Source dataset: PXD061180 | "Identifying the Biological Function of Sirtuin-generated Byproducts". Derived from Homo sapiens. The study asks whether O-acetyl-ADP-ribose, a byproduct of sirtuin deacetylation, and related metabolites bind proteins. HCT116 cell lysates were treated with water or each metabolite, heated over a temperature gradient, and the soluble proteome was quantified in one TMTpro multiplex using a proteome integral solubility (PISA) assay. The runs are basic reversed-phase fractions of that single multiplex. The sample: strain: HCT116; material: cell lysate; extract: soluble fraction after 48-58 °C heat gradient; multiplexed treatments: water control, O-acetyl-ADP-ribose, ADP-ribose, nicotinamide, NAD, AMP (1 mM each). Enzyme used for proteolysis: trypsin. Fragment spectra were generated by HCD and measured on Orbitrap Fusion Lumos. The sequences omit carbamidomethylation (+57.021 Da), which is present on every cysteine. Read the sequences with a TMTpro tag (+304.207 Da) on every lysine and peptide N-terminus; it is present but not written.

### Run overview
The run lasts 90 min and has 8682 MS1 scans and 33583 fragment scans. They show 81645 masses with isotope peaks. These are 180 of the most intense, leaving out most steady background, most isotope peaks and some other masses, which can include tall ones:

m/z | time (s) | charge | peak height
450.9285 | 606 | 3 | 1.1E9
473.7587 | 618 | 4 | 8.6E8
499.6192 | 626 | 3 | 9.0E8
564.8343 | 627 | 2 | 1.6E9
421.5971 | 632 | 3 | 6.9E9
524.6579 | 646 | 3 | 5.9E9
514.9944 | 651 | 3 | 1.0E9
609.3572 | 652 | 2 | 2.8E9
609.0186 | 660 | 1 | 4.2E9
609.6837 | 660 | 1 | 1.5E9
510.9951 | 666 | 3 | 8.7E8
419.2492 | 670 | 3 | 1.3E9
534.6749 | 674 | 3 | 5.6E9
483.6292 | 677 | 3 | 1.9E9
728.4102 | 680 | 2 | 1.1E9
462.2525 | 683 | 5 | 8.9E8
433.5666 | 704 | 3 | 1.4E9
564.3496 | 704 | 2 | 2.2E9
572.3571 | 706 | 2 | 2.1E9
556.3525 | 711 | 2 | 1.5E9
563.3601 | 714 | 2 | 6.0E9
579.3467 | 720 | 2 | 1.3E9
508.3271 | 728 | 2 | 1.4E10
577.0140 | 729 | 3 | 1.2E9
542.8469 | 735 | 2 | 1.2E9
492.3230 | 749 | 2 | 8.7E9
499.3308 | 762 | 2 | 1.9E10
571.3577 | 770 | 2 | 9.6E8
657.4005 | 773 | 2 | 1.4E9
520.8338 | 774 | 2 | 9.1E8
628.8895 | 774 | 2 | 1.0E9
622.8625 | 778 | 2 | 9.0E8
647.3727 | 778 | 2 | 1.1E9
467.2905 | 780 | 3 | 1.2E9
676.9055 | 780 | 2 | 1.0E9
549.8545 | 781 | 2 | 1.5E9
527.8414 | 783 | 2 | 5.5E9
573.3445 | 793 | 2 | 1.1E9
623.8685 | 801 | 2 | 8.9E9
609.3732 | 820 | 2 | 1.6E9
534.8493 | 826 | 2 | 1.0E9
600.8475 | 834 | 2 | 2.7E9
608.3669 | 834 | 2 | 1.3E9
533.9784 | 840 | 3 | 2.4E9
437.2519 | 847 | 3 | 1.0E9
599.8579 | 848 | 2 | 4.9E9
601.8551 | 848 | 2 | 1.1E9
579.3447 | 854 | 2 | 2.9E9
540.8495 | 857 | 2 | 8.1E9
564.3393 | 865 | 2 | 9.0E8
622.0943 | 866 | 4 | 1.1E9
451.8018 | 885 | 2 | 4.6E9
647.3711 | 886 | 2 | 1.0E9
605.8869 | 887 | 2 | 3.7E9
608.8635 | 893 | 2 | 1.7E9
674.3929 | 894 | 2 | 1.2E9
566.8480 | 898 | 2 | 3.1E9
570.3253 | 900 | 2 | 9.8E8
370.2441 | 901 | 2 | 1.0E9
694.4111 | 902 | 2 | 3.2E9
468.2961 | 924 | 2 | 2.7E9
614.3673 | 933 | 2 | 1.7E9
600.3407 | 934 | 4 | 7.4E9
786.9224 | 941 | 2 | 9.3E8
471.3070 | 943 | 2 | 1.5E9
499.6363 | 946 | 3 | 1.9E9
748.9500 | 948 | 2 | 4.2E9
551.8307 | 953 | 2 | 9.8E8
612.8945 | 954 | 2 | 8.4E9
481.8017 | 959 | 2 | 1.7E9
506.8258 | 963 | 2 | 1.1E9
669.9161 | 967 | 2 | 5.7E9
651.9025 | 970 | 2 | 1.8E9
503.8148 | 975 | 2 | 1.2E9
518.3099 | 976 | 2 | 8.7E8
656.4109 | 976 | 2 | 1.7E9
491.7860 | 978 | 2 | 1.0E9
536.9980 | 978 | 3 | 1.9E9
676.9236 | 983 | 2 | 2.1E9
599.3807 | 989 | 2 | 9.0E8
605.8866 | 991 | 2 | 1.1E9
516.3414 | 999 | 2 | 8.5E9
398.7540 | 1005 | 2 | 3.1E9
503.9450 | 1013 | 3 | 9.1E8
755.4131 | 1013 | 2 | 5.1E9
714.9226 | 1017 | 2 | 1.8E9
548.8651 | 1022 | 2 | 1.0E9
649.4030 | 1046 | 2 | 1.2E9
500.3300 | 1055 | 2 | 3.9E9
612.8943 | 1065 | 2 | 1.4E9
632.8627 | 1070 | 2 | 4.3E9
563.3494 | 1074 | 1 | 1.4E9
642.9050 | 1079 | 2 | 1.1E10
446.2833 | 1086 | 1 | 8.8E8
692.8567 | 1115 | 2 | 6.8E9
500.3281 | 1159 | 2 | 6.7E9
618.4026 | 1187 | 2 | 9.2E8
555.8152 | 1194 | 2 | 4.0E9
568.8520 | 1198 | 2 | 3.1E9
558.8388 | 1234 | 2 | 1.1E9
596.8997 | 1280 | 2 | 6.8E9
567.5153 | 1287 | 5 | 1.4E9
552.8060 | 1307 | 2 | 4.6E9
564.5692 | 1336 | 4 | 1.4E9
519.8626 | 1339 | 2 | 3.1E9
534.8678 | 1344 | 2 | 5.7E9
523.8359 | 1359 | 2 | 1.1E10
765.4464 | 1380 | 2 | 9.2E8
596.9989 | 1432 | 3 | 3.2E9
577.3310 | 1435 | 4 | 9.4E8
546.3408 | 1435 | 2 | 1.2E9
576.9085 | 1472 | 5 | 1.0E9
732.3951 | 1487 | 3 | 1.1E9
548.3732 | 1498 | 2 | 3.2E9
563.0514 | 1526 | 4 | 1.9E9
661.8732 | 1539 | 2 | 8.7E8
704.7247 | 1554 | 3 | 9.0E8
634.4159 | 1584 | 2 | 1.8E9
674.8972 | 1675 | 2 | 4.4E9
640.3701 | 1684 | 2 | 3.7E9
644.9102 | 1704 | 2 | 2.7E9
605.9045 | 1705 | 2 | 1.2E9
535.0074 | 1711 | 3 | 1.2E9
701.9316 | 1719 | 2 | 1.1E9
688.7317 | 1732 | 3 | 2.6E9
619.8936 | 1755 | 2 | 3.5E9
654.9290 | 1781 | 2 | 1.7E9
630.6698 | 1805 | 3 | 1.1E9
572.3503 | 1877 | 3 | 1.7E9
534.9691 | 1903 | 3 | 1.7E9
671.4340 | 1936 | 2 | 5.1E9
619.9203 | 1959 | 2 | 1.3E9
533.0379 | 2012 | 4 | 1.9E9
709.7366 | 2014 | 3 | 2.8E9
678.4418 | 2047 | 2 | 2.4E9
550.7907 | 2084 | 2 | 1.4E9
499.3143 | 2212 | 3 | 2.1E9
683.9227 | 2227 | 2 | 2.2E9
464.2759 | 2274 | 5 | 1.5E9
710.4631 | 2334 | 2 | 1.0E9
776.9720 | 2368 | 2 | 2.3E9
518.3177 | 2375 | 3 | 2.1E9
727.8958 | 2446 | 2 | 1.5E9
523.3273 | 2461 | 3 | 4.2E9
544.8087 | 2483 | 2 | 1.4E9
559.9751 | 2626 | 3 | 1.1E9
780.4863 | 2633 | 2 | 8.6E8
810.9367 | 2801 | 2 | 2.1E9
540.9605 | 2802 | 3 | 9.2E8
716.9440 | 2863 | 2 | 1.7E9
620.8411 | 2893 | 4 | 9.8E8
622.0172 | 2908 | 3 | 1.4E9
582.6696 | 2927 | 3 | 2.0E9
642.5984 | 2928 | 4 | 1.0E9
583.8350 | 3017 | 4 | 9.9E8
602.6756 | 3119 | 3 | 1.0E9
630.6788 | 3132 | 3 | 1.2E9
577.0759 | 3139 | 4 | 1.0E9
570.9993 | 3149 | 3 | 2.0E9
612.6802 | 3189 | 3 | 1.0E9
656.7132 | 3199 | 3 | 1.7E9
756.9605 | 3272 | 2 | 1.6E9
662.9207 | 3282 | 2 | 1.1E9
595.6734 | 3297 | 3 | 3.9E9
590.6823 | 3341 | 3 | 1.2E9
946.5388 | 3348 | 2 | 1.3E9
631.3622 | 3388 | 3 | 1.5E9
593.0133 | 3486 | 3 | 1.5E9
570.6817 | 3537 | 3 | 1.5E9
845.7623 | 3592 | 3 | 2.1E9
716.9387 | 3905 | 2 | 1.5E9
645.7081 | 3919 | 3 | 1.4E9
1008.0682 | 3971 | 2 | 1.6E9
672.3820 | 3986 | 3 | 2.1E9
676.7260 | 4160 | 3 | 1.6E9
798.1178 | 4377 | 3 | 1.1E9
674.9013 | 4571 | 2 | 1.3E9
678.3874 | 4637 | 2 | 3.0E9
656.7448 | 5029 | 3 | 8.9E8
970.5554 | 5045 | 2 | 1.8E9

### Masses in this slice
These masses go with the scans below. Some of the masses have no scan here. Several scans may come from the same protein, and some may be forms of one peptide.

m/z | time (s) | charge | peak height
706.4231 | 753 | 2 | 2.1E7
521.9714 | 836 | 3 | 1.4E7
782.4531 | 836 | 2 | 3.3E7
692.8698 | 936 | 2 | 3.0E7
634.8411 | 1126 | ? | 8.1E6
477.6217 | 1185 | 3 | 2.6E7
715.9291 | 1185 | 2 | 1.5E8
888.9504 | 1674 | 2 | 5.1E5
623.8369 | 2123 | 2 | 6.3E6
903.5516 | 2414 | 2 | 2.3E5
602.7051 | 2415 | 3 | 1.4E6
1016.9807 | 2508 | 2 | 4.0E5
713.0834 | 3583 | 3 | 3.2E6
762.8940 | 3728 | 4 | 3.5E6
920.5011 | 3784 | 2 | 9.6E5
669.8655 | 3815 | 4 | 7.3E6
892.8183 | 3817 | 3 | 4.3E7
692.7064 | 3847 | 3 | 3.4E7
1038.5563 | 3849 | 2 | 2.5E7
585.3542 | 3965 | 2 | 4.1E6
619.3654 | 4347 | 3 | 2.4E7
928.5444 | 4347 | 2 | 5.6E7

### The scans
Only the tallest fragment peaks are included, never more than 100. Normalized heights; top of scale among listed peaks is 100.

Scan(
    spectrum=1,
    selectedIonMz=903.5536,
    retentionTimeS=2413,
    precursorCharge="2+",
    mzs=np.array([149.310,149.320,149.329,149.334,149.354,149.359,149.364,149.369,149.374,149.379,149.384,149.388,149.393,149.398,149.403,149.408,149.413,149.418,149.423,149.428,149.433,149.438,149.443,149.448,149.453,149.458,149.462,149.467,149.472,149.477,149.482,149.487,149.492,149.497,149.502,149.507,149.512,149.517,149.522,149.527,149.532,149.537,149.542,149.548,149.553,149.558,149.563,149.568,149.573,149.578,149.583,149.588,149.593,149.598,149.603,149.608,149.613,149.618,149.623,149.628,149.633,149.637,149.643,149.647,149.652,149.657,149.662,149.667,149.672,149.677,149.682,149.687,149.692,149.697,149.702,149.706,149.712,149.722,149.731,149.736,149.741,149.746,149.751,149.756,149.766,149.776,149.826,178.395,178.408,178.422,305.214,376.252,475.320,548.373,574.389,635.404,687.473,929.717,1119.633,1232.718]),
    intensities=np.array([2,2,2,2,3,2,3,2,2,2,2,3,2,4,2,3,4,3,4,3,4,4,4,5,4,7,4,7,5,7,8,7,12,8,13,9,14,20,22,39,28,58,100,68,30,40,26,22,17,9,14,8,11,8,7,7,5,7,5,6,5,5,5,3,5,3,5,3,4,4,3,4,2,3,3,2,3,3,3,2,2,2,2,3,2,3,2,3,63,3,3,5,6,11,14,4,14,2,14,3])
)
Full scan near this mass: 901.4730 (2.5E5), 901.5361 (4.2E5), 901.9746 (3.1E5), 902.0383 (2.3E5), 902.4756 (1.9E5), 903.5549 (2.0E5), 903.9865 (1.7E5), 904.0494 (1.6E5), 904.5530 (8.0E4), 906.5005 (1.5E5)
Putative peptide: AVVLPGGTATSPK (confidence 90%)
Interpreted peaks:
305.214 intact tag
376.252 b1
475.320 b2
548.373 y2
574.389 b3
635.404 y3
687.473 b4
1119.633 y9
1232.718 y10

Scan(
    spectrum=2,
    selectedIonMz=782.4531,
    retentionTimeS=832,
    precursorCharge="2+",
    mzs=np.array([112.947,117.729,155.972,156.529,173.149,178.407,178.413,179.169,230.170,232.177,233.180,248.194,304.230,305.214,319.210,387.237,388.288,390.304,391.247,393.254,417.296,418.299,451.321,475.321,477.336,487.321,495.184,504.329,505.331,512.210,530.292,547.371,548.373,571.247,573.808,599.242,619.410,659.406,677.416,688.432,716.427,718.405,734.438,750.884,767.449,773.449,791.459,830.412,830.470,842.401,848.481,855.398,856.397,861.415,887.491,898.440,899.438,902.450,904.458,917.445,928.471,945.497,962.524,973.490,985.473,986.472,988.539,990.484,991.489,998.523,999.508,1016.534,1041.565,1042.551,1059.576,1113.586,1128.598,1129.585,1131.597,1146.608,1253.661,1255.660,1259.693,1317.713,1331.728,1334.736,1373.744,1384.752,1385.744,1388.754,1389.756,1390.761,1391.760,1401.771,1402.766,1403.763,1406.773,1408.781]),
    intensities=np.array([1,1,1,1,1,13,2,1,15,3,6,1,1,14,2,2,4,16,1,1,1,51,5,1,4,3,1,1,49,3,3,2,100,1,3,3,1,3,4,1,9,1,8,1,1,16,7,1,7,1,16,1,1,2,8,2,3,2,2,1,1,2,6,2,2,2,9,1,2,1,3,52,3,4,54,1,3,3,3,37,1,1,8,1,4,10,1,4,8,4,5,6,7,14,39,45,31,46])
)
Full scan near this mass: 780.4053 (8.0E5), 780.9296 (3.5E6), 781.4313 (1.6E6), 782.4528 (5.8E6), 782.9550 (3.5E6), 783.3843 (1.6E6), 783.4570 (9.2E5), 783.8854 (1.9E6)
Putative peptide: LSPNGGGEPK (confidence 99%)
Interpreted peaks:
305.214 intact tag
390.304 a1
418.299 b1
451.321 y1
477.336 a2
487.321 b2-H2O
505.331 b2
512.210 int PNGGGE
530.292 y8^2
548.373 y2
573.808 y9^2
659.406 y3-H2O
677.416 y3
688.432 a4
716.427 b4
734.438 y4
773.449 b5
791.459 y5
830.470 b6
848.481 y6
887.491 b7
945.497 y7-NH3
962.524 y7
988.539 a8
998.523 b8-H2O
999.508 b8-NH3
1016.534 b8
1041.565 y8-H2O
1042.551 y8-NH3
1059.576 y8
1113.586 b9
1128.598 y9-H2O
1129.585 y9-NH3
1146.608 y9

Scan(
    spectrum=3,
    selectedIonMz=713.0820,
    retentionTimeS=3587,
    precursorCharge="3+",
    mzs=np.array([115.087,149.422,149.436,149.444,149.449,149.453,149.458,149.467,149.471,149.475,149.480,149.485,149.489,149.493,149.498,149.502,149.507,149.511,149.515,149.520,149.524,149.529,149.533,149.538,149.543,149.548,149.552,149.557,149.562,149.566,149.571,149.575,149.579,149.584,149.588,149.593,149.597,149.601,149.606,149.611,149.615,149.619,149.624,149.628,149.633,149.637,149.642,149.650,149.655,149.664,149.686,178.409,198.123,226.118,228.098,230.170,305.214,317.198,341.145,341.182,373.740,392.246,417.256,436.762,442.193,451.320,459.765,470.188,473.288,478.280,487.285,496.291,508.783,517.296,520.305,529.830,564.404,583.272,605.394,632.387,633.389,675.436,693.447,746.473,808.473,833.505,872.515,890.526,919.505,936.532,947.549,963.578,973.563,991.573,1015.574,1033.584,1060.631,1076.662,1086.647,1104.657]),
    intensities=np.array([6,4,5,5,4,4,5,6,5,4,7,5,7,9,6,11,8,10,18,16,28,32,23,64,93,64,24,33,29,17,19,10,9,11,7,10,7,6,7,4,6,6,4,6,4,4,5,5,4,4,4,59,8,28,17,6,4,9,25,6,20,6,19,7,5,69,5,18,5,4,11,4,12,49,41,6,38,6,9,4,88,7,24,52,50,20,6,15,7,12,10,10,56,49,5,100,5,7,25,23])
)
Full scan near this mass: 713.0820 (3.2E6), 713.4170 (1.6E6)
Putative peptide: SQILSGTLPQDELK (confidence 99%)
Interpreted peaks:
198.123 int PQ-CO
226.118 int PQ
305.214 intact tag
341.145 int PQD
392.246 b1
451.320 y1
459.765 y5-H2O^2
470.188 int PQDE
508.783 y6-NH3^2
517.296 y6^2
520.305 b2
564.404 y2
583.272 int PQDEL
605.394 a3
633.389 b3
675.436 y3-H2O
693.447 y3
746.473 b4
808.473 y4
833.505 b5
872.515 b6-H2O
890.526 b6
919.505 y5-NH3
936.532 y5
963.578 a7
973.563 b7-H2O
991.573 b7
1015.574 y6-H2O
1033.584 y6
1076.662 a8
1086.647 b8-H2O
1104.657 b8

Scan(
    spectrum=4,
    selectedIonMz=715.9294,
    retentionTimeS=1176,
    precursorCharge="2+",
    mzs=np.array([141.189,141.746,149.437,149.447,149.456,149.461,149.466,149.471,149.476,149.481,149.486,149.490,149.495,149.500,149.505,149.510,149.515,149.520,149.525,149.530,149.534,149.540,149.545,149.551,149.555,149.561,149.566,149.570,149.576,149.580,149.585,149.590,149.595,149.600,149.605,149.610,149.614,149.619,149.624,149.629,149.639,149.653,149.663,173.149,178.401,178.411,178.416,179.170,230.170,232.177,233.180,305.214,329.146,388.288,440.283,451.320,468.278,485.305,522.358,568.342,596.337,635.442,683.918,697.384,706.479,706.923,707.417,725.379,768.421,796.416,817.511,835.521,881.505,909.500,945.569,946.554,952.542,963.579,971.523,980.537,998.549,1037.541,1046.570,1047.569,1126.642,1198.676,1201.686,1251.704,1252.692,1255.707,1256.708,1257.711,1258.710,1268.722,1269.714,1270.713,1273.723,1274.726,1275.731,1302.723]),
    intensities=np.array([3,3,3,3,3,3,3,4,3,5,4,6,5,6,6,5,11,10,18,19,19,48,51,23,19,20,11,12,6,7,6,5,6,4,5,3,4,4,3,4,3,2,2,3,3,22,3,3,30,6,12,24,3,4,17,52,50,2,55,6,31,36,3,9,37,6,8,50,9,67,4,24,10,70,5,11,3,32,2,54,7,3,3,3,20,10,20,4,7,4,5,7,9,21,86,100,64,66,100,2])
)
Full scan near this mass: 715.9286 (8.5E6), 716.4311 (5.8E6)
Putative peptide: YQEALAK (confidence 99%)
Interpreted peaks:
305.214 intact tag
329.146 int QEA
440.283 a1
451.320 y1
468.278 b1
522.358 y2
568.342 a2
596.337 b2
635.442 y3
697.384 a3
706.479 y4
706.923 precursor-H2O^2
707.417 precursor-NH3^2
725.379 b3
768.421 a4
796.416 b4
817.511 y5-H2O
835.521 y5
881.505 a5
909.500 b5
945.569 y6-H2O
946.554 y6-NH3
952.542 a6
963.579 y6
980.537 b6

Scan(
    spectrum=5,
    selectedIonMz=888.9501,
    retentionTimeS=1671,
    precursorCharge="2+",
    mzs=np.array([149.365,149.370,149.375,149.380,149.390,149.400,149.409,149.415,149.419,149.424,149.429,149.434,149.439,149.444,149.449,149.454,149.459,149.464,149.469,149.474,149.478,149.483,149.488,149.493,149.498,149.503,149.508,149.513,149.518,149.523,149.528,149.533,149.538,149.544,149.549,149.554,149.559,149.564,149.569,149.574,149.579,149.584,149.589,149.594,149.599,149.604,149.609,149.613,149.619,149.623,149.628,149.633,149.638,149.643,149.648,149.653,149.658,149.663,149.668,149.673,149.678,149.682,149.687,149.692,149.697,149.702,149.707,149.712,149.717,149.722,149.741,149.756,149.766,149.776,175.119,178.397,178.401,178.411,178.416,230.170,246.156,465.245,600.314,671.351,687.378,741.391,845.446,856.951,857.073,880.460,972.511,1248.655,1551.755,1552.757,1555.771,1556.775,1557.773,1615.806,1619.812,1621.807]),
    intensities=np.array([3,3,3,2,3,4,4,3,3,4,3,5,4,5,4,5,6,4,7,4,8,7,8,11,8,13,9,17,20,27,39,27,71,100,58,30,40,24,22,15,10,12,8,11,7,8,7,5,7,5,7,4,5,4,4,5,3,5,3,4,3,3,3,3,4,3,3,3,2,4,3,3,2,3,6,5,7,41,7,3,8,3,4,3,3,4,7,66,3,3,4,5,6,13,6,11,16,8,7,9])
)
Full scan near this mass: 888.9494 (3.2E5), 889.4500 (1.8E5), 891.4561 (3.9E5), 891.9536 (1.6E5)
Putative peptide: no confident match

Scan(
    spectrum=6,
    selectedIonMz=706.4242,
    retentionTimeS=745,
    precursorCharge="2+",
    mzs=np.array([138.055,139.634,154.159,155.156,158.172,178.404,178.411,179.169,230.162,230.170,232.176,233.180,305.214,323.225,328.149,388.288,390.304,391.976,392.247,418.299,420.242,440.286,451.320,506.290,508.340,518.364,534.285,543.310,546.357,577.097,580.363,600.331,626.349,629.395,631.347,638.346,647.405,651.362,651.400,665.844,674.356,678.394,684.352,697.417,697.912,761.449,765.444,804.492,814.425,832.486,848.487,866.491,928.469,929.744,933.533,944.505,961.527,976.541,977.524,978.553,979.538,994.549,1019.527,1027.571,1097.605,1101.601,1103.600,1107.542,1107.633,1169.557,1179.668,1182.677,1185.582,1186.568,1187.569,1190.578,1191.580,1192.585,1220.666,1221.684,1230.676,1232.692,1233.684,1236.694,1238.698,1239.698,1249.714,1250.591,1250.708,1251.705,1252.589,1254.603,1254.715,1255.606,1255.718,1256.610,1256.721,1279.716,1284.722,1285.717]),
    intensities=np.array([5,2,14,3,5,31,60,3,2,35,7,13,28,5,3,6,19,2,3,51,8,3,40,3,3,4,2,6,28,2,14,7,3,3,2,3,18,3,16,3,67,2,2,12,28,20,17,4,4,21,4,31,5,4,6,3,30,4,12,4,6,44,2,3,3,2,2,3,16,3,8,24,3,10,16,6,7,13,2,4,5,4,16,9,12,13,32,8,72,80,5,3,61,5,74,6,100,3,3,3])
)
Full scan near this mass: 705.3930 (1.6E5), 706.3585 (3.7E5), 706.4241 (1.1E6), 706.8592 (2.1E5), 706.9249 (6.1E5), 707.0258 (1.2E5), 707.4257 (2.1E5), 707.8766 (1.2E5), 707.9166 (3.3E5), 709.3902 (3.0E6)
Putative peptide: LQTNAEK (confidence 99%)
Interpreted peaks:
305.214 intact tag
390.304 a1
418.299 b1
451.320 y1
518.364 a2
546.357 b2
580.363 y2
629.395 b3-H2O
647.405 b3
651.400 y3
697.417 precursor-H2O^2
697.912 precursor-NH3^2
761.449 b4
765.444 y4
804.492 a5
832.486 b5
848.487 y5-H2O
866.491 y5
933.533 a6
944.505 b6-NH3
961.527 b6
976.541 y6-H2O
977.524 y6-NH3
994.549 y6

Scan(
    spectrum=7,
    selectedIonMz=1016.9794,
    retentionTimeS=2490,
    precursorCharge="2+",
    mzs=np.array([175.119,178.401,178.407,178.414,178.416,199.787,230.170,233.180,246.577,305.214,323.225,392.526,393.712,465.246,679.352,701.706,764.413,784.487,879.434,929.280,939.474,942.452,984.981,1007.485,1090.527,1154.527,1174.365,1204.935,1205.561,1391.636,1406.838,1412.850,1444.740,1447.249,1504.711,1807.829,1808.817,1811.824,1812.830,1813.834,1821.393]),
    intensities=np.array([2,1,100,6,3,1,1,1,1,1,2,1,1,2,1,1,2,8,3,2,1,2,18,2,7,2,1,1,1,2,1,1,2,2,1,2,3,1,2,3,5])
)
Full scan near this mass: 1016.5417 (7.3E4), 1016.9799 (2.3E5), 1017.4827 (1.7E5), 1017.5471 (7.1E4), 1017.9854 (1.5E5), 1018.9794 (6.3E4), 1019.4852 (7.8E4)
Putative peptide: CLWDM[Oxidation]QAENIYNR (confidence 80%)
Interpreted peaks:
175.119 y1
305.214 intact tag
465.246 b1
679.352 y5
764.413 b3
879.434 b4
984.981 precursor-CH4SO^2
1007.485 y8
1090.527 y9-CH4SO
1154.527 b6
1205.561 y10-CH4SO
1391.636 y11-CH4SO
1504.711 y12-CH4SO

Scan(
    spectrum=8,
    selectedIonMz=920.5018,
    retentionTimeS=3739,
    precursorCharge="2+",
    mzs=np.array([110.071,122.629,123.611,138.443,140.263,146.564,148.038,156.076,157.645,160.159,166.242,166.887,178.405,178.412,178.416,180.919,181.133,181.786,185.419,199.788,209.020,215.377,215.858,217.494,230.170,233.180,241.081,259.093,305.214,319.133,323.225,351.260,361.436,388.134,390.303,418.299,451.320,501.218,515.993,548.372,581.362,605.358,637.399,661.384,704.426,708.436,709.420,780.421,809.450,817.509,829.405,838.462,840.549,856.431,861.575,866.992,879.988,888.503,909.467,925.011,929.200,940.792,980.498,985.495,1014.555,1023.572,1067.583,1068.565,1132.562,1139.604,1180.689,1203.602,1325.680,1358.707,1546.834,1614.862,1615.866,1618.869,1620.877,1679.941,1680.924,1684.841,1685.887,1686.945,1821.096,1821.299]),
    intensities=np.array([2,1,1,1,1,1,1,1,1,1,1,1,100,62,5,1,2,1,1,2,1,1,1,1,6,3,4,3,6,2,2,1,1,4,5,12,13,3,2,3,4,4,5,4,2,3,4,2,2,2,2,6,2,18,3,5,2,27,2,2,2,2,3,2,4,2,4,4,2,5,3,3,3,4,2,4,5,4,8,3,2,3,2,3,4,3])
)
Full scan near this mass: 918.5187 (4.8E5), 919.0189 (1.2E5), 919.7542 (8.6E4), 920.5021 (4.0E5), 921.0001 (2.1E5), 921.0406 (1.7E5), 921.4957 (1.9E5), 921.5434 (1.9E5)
Putative peptide: LYQEM[Oxidation]FAWK (confidence 90%)
Interpreted peaks:
305.214 intact tag
390.303 a1
418.299 b1
451.320 y1
581.362 b2
637.399 y2
708.436 y3
709.420 b3
838.462 b4
888.503 precursor-CH4SO^2
985.495 b5
1067.583 y6-CH4SO
1068.565 b6-CH4SO
1132.562 b6
1139.604 b7-CH4SO
1203.602 b7
1325.680 b8-CH4SO
1358.707 y8-CH4SO

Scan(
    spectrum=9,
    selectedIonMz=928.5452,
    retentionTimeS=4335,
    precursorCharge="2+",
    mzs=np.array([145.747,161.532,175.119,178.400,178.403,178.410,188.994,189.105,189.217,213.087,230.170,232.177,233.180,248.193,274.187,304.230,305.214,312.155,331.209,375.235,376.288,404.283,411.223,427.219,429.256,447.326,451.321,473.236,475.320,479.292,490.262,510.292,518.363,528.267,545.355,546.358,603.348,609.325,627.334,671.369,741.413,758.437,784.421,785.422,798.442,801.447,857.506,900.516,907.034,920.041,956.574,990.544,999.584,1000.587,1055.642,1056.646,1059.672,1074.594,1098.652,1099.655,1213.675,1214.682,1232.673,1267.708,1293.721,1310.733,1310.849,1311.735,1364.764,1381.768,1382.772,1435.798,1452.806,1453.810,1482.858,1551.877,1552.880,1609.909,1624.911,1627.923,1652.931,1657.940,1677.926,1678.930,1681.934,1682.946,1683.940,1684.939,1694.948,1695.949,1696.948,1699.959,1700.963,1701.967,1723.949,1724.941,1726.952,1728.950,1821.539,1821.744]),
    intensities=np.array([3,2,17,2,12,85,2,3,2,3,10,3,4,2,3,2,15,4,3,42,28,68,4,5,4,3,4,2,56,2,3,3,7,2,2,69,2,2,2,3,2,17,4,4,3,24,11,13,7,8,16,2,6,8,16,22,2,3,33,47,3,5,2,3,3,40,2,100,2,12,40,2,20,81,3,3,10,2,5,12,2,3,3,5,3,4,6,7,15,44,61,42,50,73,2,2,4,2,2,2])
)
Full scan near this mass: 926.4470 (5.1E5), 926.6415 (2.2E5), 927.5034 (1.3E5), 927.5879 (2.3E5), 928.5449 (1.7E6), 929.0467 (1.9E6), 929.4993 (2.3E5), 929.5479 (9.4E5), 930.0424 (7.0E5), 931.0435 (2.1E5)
Putative peptide: VAAPDVVVPTLDTVR (confidence 99%)
Interpreted peaks:
175.119 y1
274.187 y2
305.214 intact tag
312.155 int PDV
375.235 y3
376.288 a1
404.283 b1
411.223 int PDVV
427.219 int PTLD
447.326 a2
473.236 y4-NH3
475.320 b2
490.262 y4
510.292 int PDVVV
518.363 a3
528.267 int PTLDT
546.358 b3
603.348 y5
627.334 int PTLDTV
758.437 b5
784.421 y7-NH3
801.447 y7
857.506 b6
900.516 y8
956.574 b7
999.584 y9
1055.642 b8
1056.646 b8 M+1
1098.652 y10
1213.675 y11
1310.733 y12
1381.768 y13
1452.806 y14

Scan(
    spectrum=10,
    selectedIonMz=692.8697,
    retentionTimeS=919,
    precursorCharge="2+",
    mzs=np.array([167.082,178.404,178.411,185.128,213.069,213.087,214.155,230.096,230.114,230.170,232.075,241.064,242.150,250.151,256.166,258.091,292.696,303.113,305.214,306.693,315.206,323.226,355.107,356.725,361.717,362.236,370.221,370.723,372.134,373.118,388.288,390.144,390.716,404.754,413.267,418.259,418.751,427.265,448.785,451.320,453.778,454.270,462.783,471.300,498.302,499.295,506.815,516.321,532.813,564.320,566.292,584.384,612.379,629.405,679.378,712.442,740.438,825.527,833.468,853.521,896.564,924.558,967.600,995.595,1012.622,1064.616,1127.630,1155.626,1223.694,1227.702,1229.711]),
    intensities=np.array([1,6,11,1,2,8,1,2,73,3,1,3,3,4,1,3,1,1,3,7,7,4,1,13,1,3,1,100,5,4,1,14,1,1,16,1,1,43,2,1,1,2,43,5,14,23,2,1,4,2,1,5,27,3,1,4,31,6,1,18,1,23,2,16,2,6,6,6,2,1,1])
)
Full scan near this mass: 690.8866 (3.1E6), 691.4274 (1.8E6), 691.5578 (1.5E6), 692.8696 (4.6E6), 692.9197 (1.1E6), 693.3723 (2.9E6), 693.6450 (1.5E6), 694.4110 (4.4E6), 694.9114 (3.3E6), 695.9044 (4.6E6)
Putative peptide: GHLQIAACPN (confidence 99%)
Interpreted peaks:
185.128 int IA
213.087 y2-NH3
214.155 int LQ-CO
230.096 int CP-CO
230.114 y2
232.075 int AC
242.150 int LQ
256.166 int IAA
258.091 int CP
303.113 int AAC
305.214 intact tag
362.236 b1
372.134 y3-H2O
373.118 y3-NH3
390.144 y3
418.259 b5-H2O^2
418.751 b5-NH3^2
427.265 b5^2
453.778 b6-H2O^2
454.270 b6-NH3^2
462.783 b6^2
471.300 a2
498.302 b7^2
499.295 b2
584.384 a3
612.379 b3
712.442 a4
740.438 b4
825.527 a5
853.521 b5
896.564 a6
924.558 b6
967.600 a7
995.595 b7
1127.630 a8
1155.626 b8

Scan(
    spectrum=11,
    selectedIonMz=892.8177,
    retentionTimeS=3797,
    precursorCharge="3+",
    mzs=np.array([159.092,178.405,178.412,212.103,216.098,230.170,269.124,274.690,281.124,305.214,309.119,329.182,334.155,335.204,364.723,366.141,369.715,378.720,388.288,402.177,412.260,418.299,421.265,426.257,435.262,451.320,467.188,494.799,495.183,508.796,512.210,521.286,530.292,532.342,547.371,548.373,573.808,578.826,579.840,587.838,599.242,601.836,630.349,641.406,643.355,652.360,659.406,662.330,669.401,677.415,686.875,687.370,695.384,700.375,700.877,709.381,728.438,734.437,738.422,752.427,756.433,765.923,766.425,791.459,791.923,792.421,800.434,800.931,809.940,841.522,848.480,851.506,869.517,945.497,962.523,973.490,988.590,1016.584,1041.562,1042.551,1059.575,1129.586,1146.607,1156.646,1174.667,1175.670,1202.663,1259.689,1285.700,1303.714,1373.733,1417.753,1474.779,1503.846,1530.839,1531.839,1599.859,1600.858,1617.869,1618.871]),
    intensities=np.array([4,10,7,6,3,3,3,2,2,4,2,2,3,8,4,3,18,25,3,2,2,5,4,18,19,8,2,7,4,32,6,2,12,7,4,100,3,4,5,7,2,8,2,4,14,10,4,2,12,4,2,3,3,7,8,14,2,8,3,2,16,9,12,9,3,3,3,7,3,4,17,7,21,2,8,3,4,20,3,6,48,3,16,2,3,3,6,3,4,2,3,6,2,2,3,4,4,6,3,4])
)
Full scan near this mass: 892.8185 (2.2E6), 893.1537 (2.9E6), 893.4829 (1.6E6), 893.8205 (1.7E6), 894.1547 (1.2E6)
Compared with scan 2, this peptide measures about 1112.54 Da heavier. Shared peaks include that scan's y4, y5, y6, y7, y8, y8^2, y9 and y9^2. Shifted by that mass: scan 2's b2 to 1617.869 (b11 here).
Putative peptide: INHSIFWTNLSPNGGGEPK (confidence 99%)
Interpreted peaks:
159.092 imm. W
212.103 int PN
216.098 int TN
269.124 int PNG
274.690 y2^2
305.214 intact tag
329.182 int TNL
334.155 int FW
335.204 b3^2
369.715 b4-H2O^2
378.720 b4^2
402.177 int WTN
418.299 b1
426.257 b5-H2O^2
435.262 b5^2
451.320 y1
508.796 b6^2
512.210 int PNGGGE
521.286 y8-H2O^2
530.292 y8^2
532.342 b2
548.373 y2
573.808 y9^2
601.836 b7^2
630.349 y10^2
641.406 a3
643.355 b8-H2O^2
652.360 b8^2
659.406 y3-H2O
669.401 b3
677.415 y3
687.370 y11^2
700.375 b9-H2O^2
700.877 b9-H2O^2 M+1
709.381 b9^2
728.438 a4
734.437 y4
738.422 b4-H2O
756.433 b4
765.923 b10^2
766.425 b10^2 M+1
791.459 y5
800.434 b11-H2O^2
800.931 b11-NH3^2
841.522 a5
848.480 y6
851.506 b5-H2O
869.517 b5
945.497 y7-NH3
962.523 y7
988.590 a6
1016.584 b6
1041.562 y8-H2O
1042.551 y8-NH3
1059.575 y8
1129.586 y9-NH3
1146.607 y9
1174.667 a7
1175.670 a7 M+1
1202.663 b7
1259.689 y10
1285.700 b8-H2O
1303.714 b8
1373.733 y11
1417.753 b9
1474.779 y12
1530.839 b10
1531.839 b10 M+1
1599.859 b11-H2O
1600.858 b11-NH3
1617.869 b11
1618.871 b11 M+1

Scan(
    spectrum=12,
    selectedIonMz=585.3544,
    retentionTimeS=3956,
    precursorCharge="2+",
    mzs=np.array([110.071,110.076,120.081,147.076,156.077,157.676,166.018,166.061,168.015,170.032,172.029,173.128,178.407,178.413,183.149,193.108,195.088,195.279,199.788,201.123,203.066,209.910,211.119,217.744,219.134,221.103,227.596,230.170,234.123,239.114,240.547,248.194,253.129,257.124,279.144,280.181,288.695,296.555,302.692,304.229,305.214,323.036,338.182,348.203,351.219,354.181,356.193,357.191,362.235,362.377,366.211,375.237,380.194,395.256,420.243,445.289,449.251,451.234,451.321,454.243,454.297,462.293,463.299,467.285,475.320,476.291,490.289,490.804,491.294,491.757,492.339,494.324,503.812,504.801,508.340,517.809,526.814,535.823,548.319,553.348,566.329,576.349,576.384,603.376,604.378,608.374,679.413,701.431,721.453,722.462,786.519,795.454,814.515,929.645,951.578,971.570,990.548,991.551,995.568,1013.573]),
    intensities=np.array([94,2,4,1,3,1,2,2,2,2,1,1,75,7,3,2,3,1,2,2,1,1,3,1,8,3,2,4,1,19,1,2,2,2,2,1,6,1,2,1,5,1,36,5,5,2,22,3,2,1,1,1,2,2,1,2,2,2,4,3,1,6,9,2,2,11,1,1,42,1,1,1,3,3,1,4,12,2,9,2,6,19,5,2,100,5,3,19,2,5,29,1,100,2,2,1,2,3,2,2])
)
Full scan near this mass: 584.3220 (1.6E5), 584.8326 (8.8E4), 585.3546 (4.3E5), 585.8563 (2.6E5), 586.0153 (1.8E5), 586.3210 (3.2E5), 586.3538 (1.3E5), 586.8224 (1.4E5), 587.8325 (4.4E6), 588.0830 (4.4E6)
Putative peptide: WLPIHTV (confidence 95%)
Interpreted peaks:
110.071 imm. H
201.123 y2-H2O
211.119 int HT-CO
219.134 y2
221.103 int HT-H2O
239.114 int HT
305.214 intact tag
338.182 y3-H2O
348.203 int PIH
356.193 y3
449.251 int PIHT
463.299 a1
467.285 b5-H2O^2
476.291 b5^2
491.294 b1
517.809 b6-H2O^2
526.814 b6^2
548.319 y5-H2O
566.329 y5
576.349 precursor-H2O^2
576.384 a2
604.378 b2
679.413 y6
701.431 b3
786.519 a4
814.515 b4
951.578 b5

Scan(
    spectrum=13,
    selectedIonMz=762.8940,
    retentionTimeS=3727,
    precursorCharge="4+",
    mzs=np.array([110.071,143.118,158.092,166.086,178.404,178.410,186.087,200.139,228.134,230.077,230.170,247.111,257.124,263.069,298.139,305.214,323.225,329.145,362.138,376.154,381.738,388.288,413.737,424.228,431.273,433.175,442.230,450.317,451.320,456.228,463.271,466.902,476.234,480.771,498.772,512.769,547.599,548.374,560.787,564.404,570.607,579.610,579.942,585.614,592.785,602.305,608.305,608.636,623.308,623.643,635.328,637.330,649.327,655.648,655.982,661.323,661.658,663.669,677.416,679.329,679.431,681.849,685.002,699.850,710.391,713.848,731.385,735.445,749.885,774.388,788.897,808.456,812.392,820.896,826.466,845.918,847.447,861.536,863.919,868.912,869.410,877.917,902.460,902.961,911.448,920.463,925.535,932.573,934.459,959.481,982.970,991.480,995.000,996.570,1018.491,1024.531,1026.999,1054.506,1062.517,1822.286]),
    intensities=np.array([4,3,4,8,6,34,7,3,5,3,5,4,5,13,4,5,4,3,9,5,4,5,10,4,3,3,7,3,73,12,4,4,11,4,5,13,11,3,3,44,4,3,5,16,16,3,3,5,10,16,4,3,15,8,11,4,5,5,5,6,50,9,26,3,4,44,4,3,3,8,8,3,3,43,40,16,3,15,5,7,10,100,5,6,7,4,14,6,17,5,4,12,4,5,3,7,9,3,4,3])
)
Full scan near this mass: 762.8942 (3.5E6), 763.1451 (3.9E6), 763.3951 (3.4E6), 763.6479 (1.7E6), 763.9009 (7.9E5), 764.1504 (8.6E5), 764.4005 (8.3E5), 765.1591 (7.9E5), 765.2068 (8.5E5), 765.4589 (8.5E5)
Putative peptide: AGGM[Oxidation]HHICIEVDNINAAVM[Oxidation]DLK (confidence 99%)
Interpreted peaks:
110.071 imm. H
158.092 int NA-CO
186.087 int NA
200.139 int NI-CO
228.134 int NI
230.077 int DN
247.111 int VM[Oxidation]
257.124 int NAA
263.069 int M[Oxidation]D
305.214 intact tag
329.145 int VDN
362.138 int VM[Oxidation]D
376.154 int M[Oxidation]DL
381.738 y4-CH4SO^2
413.737 y4^2
431.273 y5-CH4SO^2
433.175 int AVM[Oxidation]D
442.230 int VDNI
451.320 y1
456.228 b6^2
463.271 y5^2
476.234 b10^3
512.769 b7^2
547.599 b12^3
564.404 y2
585.614 b13^3
592.785 b8^2
623.308 b14^3
623.643 b14^3 M+1
637.330 b4
649.327 b9^2
661.323 b15^3
661.658 b15^3 M+1
679.431 y3
685.002 b16^3
710.391 b5-CH4SO
713.848 b10^2
774.388 b5
808.456 y4-H2O
820.896 b12^2
826.466 y4
847.447 b6-CH4SO
861.536 y5-CH4SO
868.912 b13-H2O^2
869.410 b13-NH3^2
877.917 b13^2
911.448 b6
925.535 y5
932.573 y6-CH4SO
934.459 b14^2
982.970 b15-NH3^2
991.480 b15^2
996.570 y6
1018.491 b16-NH3^2
1024.531 b7
1026.999 b16^2
1062.517 b17^2

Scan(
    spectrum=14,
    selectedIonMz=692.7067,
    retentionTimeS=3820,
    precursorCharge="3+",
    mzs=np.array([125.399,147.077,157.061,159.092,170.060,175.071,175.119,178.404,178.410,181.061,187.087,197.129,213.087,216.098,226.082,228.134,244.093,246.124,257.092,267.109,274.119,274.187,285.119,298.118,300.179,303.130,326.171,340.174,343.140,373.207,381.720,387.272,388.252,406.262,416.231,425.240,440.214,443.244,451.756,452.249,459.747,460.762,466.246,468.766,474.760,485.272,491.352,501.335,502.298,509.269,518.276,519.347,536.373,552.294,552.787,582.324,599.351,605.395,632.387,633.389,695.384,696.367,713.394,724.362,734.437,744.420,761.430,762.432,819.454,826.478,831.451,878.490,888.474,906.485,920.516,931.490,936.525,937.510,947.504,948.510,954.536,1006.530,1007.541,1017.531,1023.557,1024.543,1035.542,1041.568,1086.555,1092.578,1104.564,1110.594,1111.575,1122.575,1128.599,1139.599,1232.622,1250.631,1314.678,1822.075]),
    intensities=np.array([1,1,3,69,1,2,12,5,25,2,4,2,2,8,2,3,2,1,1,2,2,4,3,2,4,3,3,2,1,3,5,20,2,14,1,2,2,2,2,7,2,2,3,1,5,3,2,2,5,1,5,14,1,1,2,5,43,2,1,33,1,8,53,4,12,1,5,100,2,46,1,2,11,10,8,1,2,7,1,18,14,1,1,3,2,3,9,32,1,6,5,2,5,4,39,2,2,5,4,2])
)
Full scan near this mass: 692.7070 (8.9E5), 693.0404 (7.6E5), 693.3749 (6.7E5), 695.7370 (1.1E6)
Putative peptide: TLNEWSSQINPDLVR (confidence 99%)
Interpreted peaks:
147.077 int SS-CO
157.061 int SS-H2O
159.092 imm. W
175.071 int SS
175.119 y1
213.087 int PD
216.098 int SQ
226.082 int NE-H2O
228.134 int LN
244.093 int NE
246.124 int WS-CO
274.119 int WS
274.187 y2
285.119 int SSQ-H2O
300.179 y5^2
303.130 int SSQ
326.171 int PDL
387.272 y3
406.262 b1
425.240 int PDLV
440.214 int INPD
468.766 y8-H2O^2
485.272 y4-NH3
491.352 a2
501.335 b2-H2O
502.298 y4
519.347 b2
582.324 y5-NH3
599.351 y5
605.395 a3
633.389 b3
695.384 y6-H2O
696.367 y6-NH3
713.394 y6
734.437 a4
744.420 b4-H2O
762.432 b4
826.478 y7
920.516 a5
931.490 b5-NH3
936.525 y8-H2O
937.510 y8-NH3
948.510 b5
954.536 y8
1007.541 a6
1017.531 b6-H2O
1023.557 y9-H2O
1024.543 y9-NH3
1035.542 b6
1041.568 y9
1104.564 b7-H2O
1110.594 y10-H2O
1111.575 y10-NH3
1122.575 b7
1128.599 y10
1232.622 b8-H2O
1250.631 b8
1314.678 y11

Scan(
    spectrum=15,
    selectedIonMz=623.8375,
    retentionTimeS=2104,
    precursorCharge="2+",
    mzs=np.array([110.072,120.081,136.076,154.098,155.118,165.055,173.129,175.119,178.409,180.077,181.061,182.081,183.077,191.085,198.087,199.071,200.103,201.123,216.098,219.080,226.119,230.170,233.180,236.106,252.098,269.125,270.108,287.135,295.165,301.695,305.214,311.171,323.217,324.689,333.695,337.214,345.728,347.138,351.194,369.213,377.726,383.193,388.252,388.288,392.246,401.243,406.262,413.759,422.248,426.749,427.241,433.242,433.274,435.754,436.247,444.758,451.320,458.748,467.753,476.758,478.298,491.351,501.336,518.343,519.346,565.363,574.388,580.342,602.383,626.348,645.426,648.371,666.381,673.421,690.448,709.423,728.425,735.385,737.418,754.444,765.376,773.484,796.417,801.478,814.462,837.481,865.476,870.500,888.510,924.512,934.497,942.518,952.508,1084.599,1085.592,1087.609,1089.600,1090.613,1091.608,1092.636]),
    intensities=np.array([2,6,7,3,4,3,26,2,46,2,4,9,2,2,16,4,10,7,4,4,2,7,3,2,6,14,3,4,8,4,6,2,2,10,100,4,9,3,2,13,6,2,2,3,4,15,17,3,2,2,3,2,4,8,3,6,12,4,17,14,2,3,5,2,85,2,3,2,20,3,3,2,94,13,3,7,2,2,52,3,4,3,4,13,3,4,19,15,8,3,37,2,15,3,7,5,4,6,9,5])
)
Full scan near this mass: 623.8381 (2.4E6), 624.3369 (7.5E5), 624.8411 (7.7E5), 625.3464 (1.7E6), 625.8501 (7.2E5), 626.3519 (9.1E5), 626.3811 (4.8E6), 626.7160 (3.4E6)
Putative peptide: TLM[Oxidation]AQSIY (confidence 99%)
Interpreted peaks:
136.076 imm. Y
182.081 y1
269.125 int AQS-H2O
287.135 int AQS
295.165 y2
305.214 intact tag
347.138 int M[Oxidation]AQ
406.262 b1
491.351 a2
501.336 b2-H2O
519.346 b2
602.383 b3-CH4SO
648.371 b3-H2O
666.381 b3
673.421 b4-CH4SO
709.423 a4
737.418 b4
801.478 b5-CH4SO
837.481 a5
865.476 b5
888.510 b6-CH4SO
924.512 a6
934.497 b6-H2O
952.508 b6

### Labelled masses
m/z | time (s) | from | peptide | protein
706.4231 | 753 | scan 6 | LQTNAEK | TRAP1
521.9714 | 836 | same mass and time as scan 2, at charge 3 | LSPNGGGEPK | SOD2
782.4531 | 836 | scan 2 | LSPNGGGEPK | SOD2
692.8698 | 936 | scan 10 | GHLQIAACPN | SOD2
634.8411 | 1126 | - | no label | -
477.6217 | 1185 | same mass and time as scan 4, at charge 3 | YQEALAK | SOD2
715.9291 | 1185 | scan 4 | YQEALAK | SOD2
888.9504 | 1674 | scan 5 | no label | -
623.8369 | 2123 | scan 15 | TLM[Oxidation]AQSIY | DYNC1H1
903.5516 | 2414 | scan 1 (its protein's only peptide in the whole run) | AVVLPGGTATSPK | ZNF687 (rests on one peptide)
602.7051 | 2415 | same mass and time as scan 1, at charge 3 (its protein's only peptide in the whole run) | AVVLPGGTATSPK | ZNF687 (rests on one peptide)
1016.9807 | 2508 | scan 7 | CLWDM[Oxidation]QAENIYNR (uncertain) | DYNC1H1, if the peptide is right
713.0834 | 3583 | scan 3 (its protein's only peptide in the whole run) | SQILSGTLPQDELK | DOCK1 (rests on one peptide)
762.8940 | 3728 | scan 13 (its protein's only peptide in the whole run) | AGGM[Oxidation]HHICIEVDNINAAVM[Oxidation]DLK | MCEE (rests on one peptide)
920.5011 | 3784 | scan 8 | LYQEM[Oxidation]FAWK | DYNC1H1
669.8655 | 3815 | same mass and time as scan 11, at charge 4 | INHSIFWTNLSPNGGGEPK | SOD2
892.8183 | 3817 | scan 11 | INHSIFWTNLSPNGGGEPK | SOD2
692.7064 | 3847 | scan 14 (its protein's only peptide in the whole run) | TLNEWSSQINPDLVR | GCLM (rests on one peptide)
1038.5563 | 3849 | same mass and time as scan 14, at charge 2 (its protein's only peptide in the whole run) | TLNEWSSQINPDLVR | GCLM (rests on one peptide)
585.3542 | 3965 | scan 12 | WLPIHTV | UBE2G1
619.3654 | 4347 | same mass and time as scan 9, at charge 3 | VAAPDVVVPTLDTVR | DYNC1H1
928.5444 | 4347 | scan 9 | VAAPDVVVPTLDTVR | DYNC1H1

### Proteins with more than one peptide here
- Scans 2, 4, 10 and 11: 4 peptides of Superoxide dismutase [Mn], mitochondrial (SOD2, P04179). These scans cover residues 69-75, 96-114 and 157-166 of its 222 residues.
- Scans 8, 9 and 15: 3 peptides of Cytoplasmic dynein 1 heavy chain 1 (DYNC1H1, Q14204). These scans cover residues 982-990, 2562-2576 and 4245-4252 of its 4646 residues. Scan 7 may belong here too.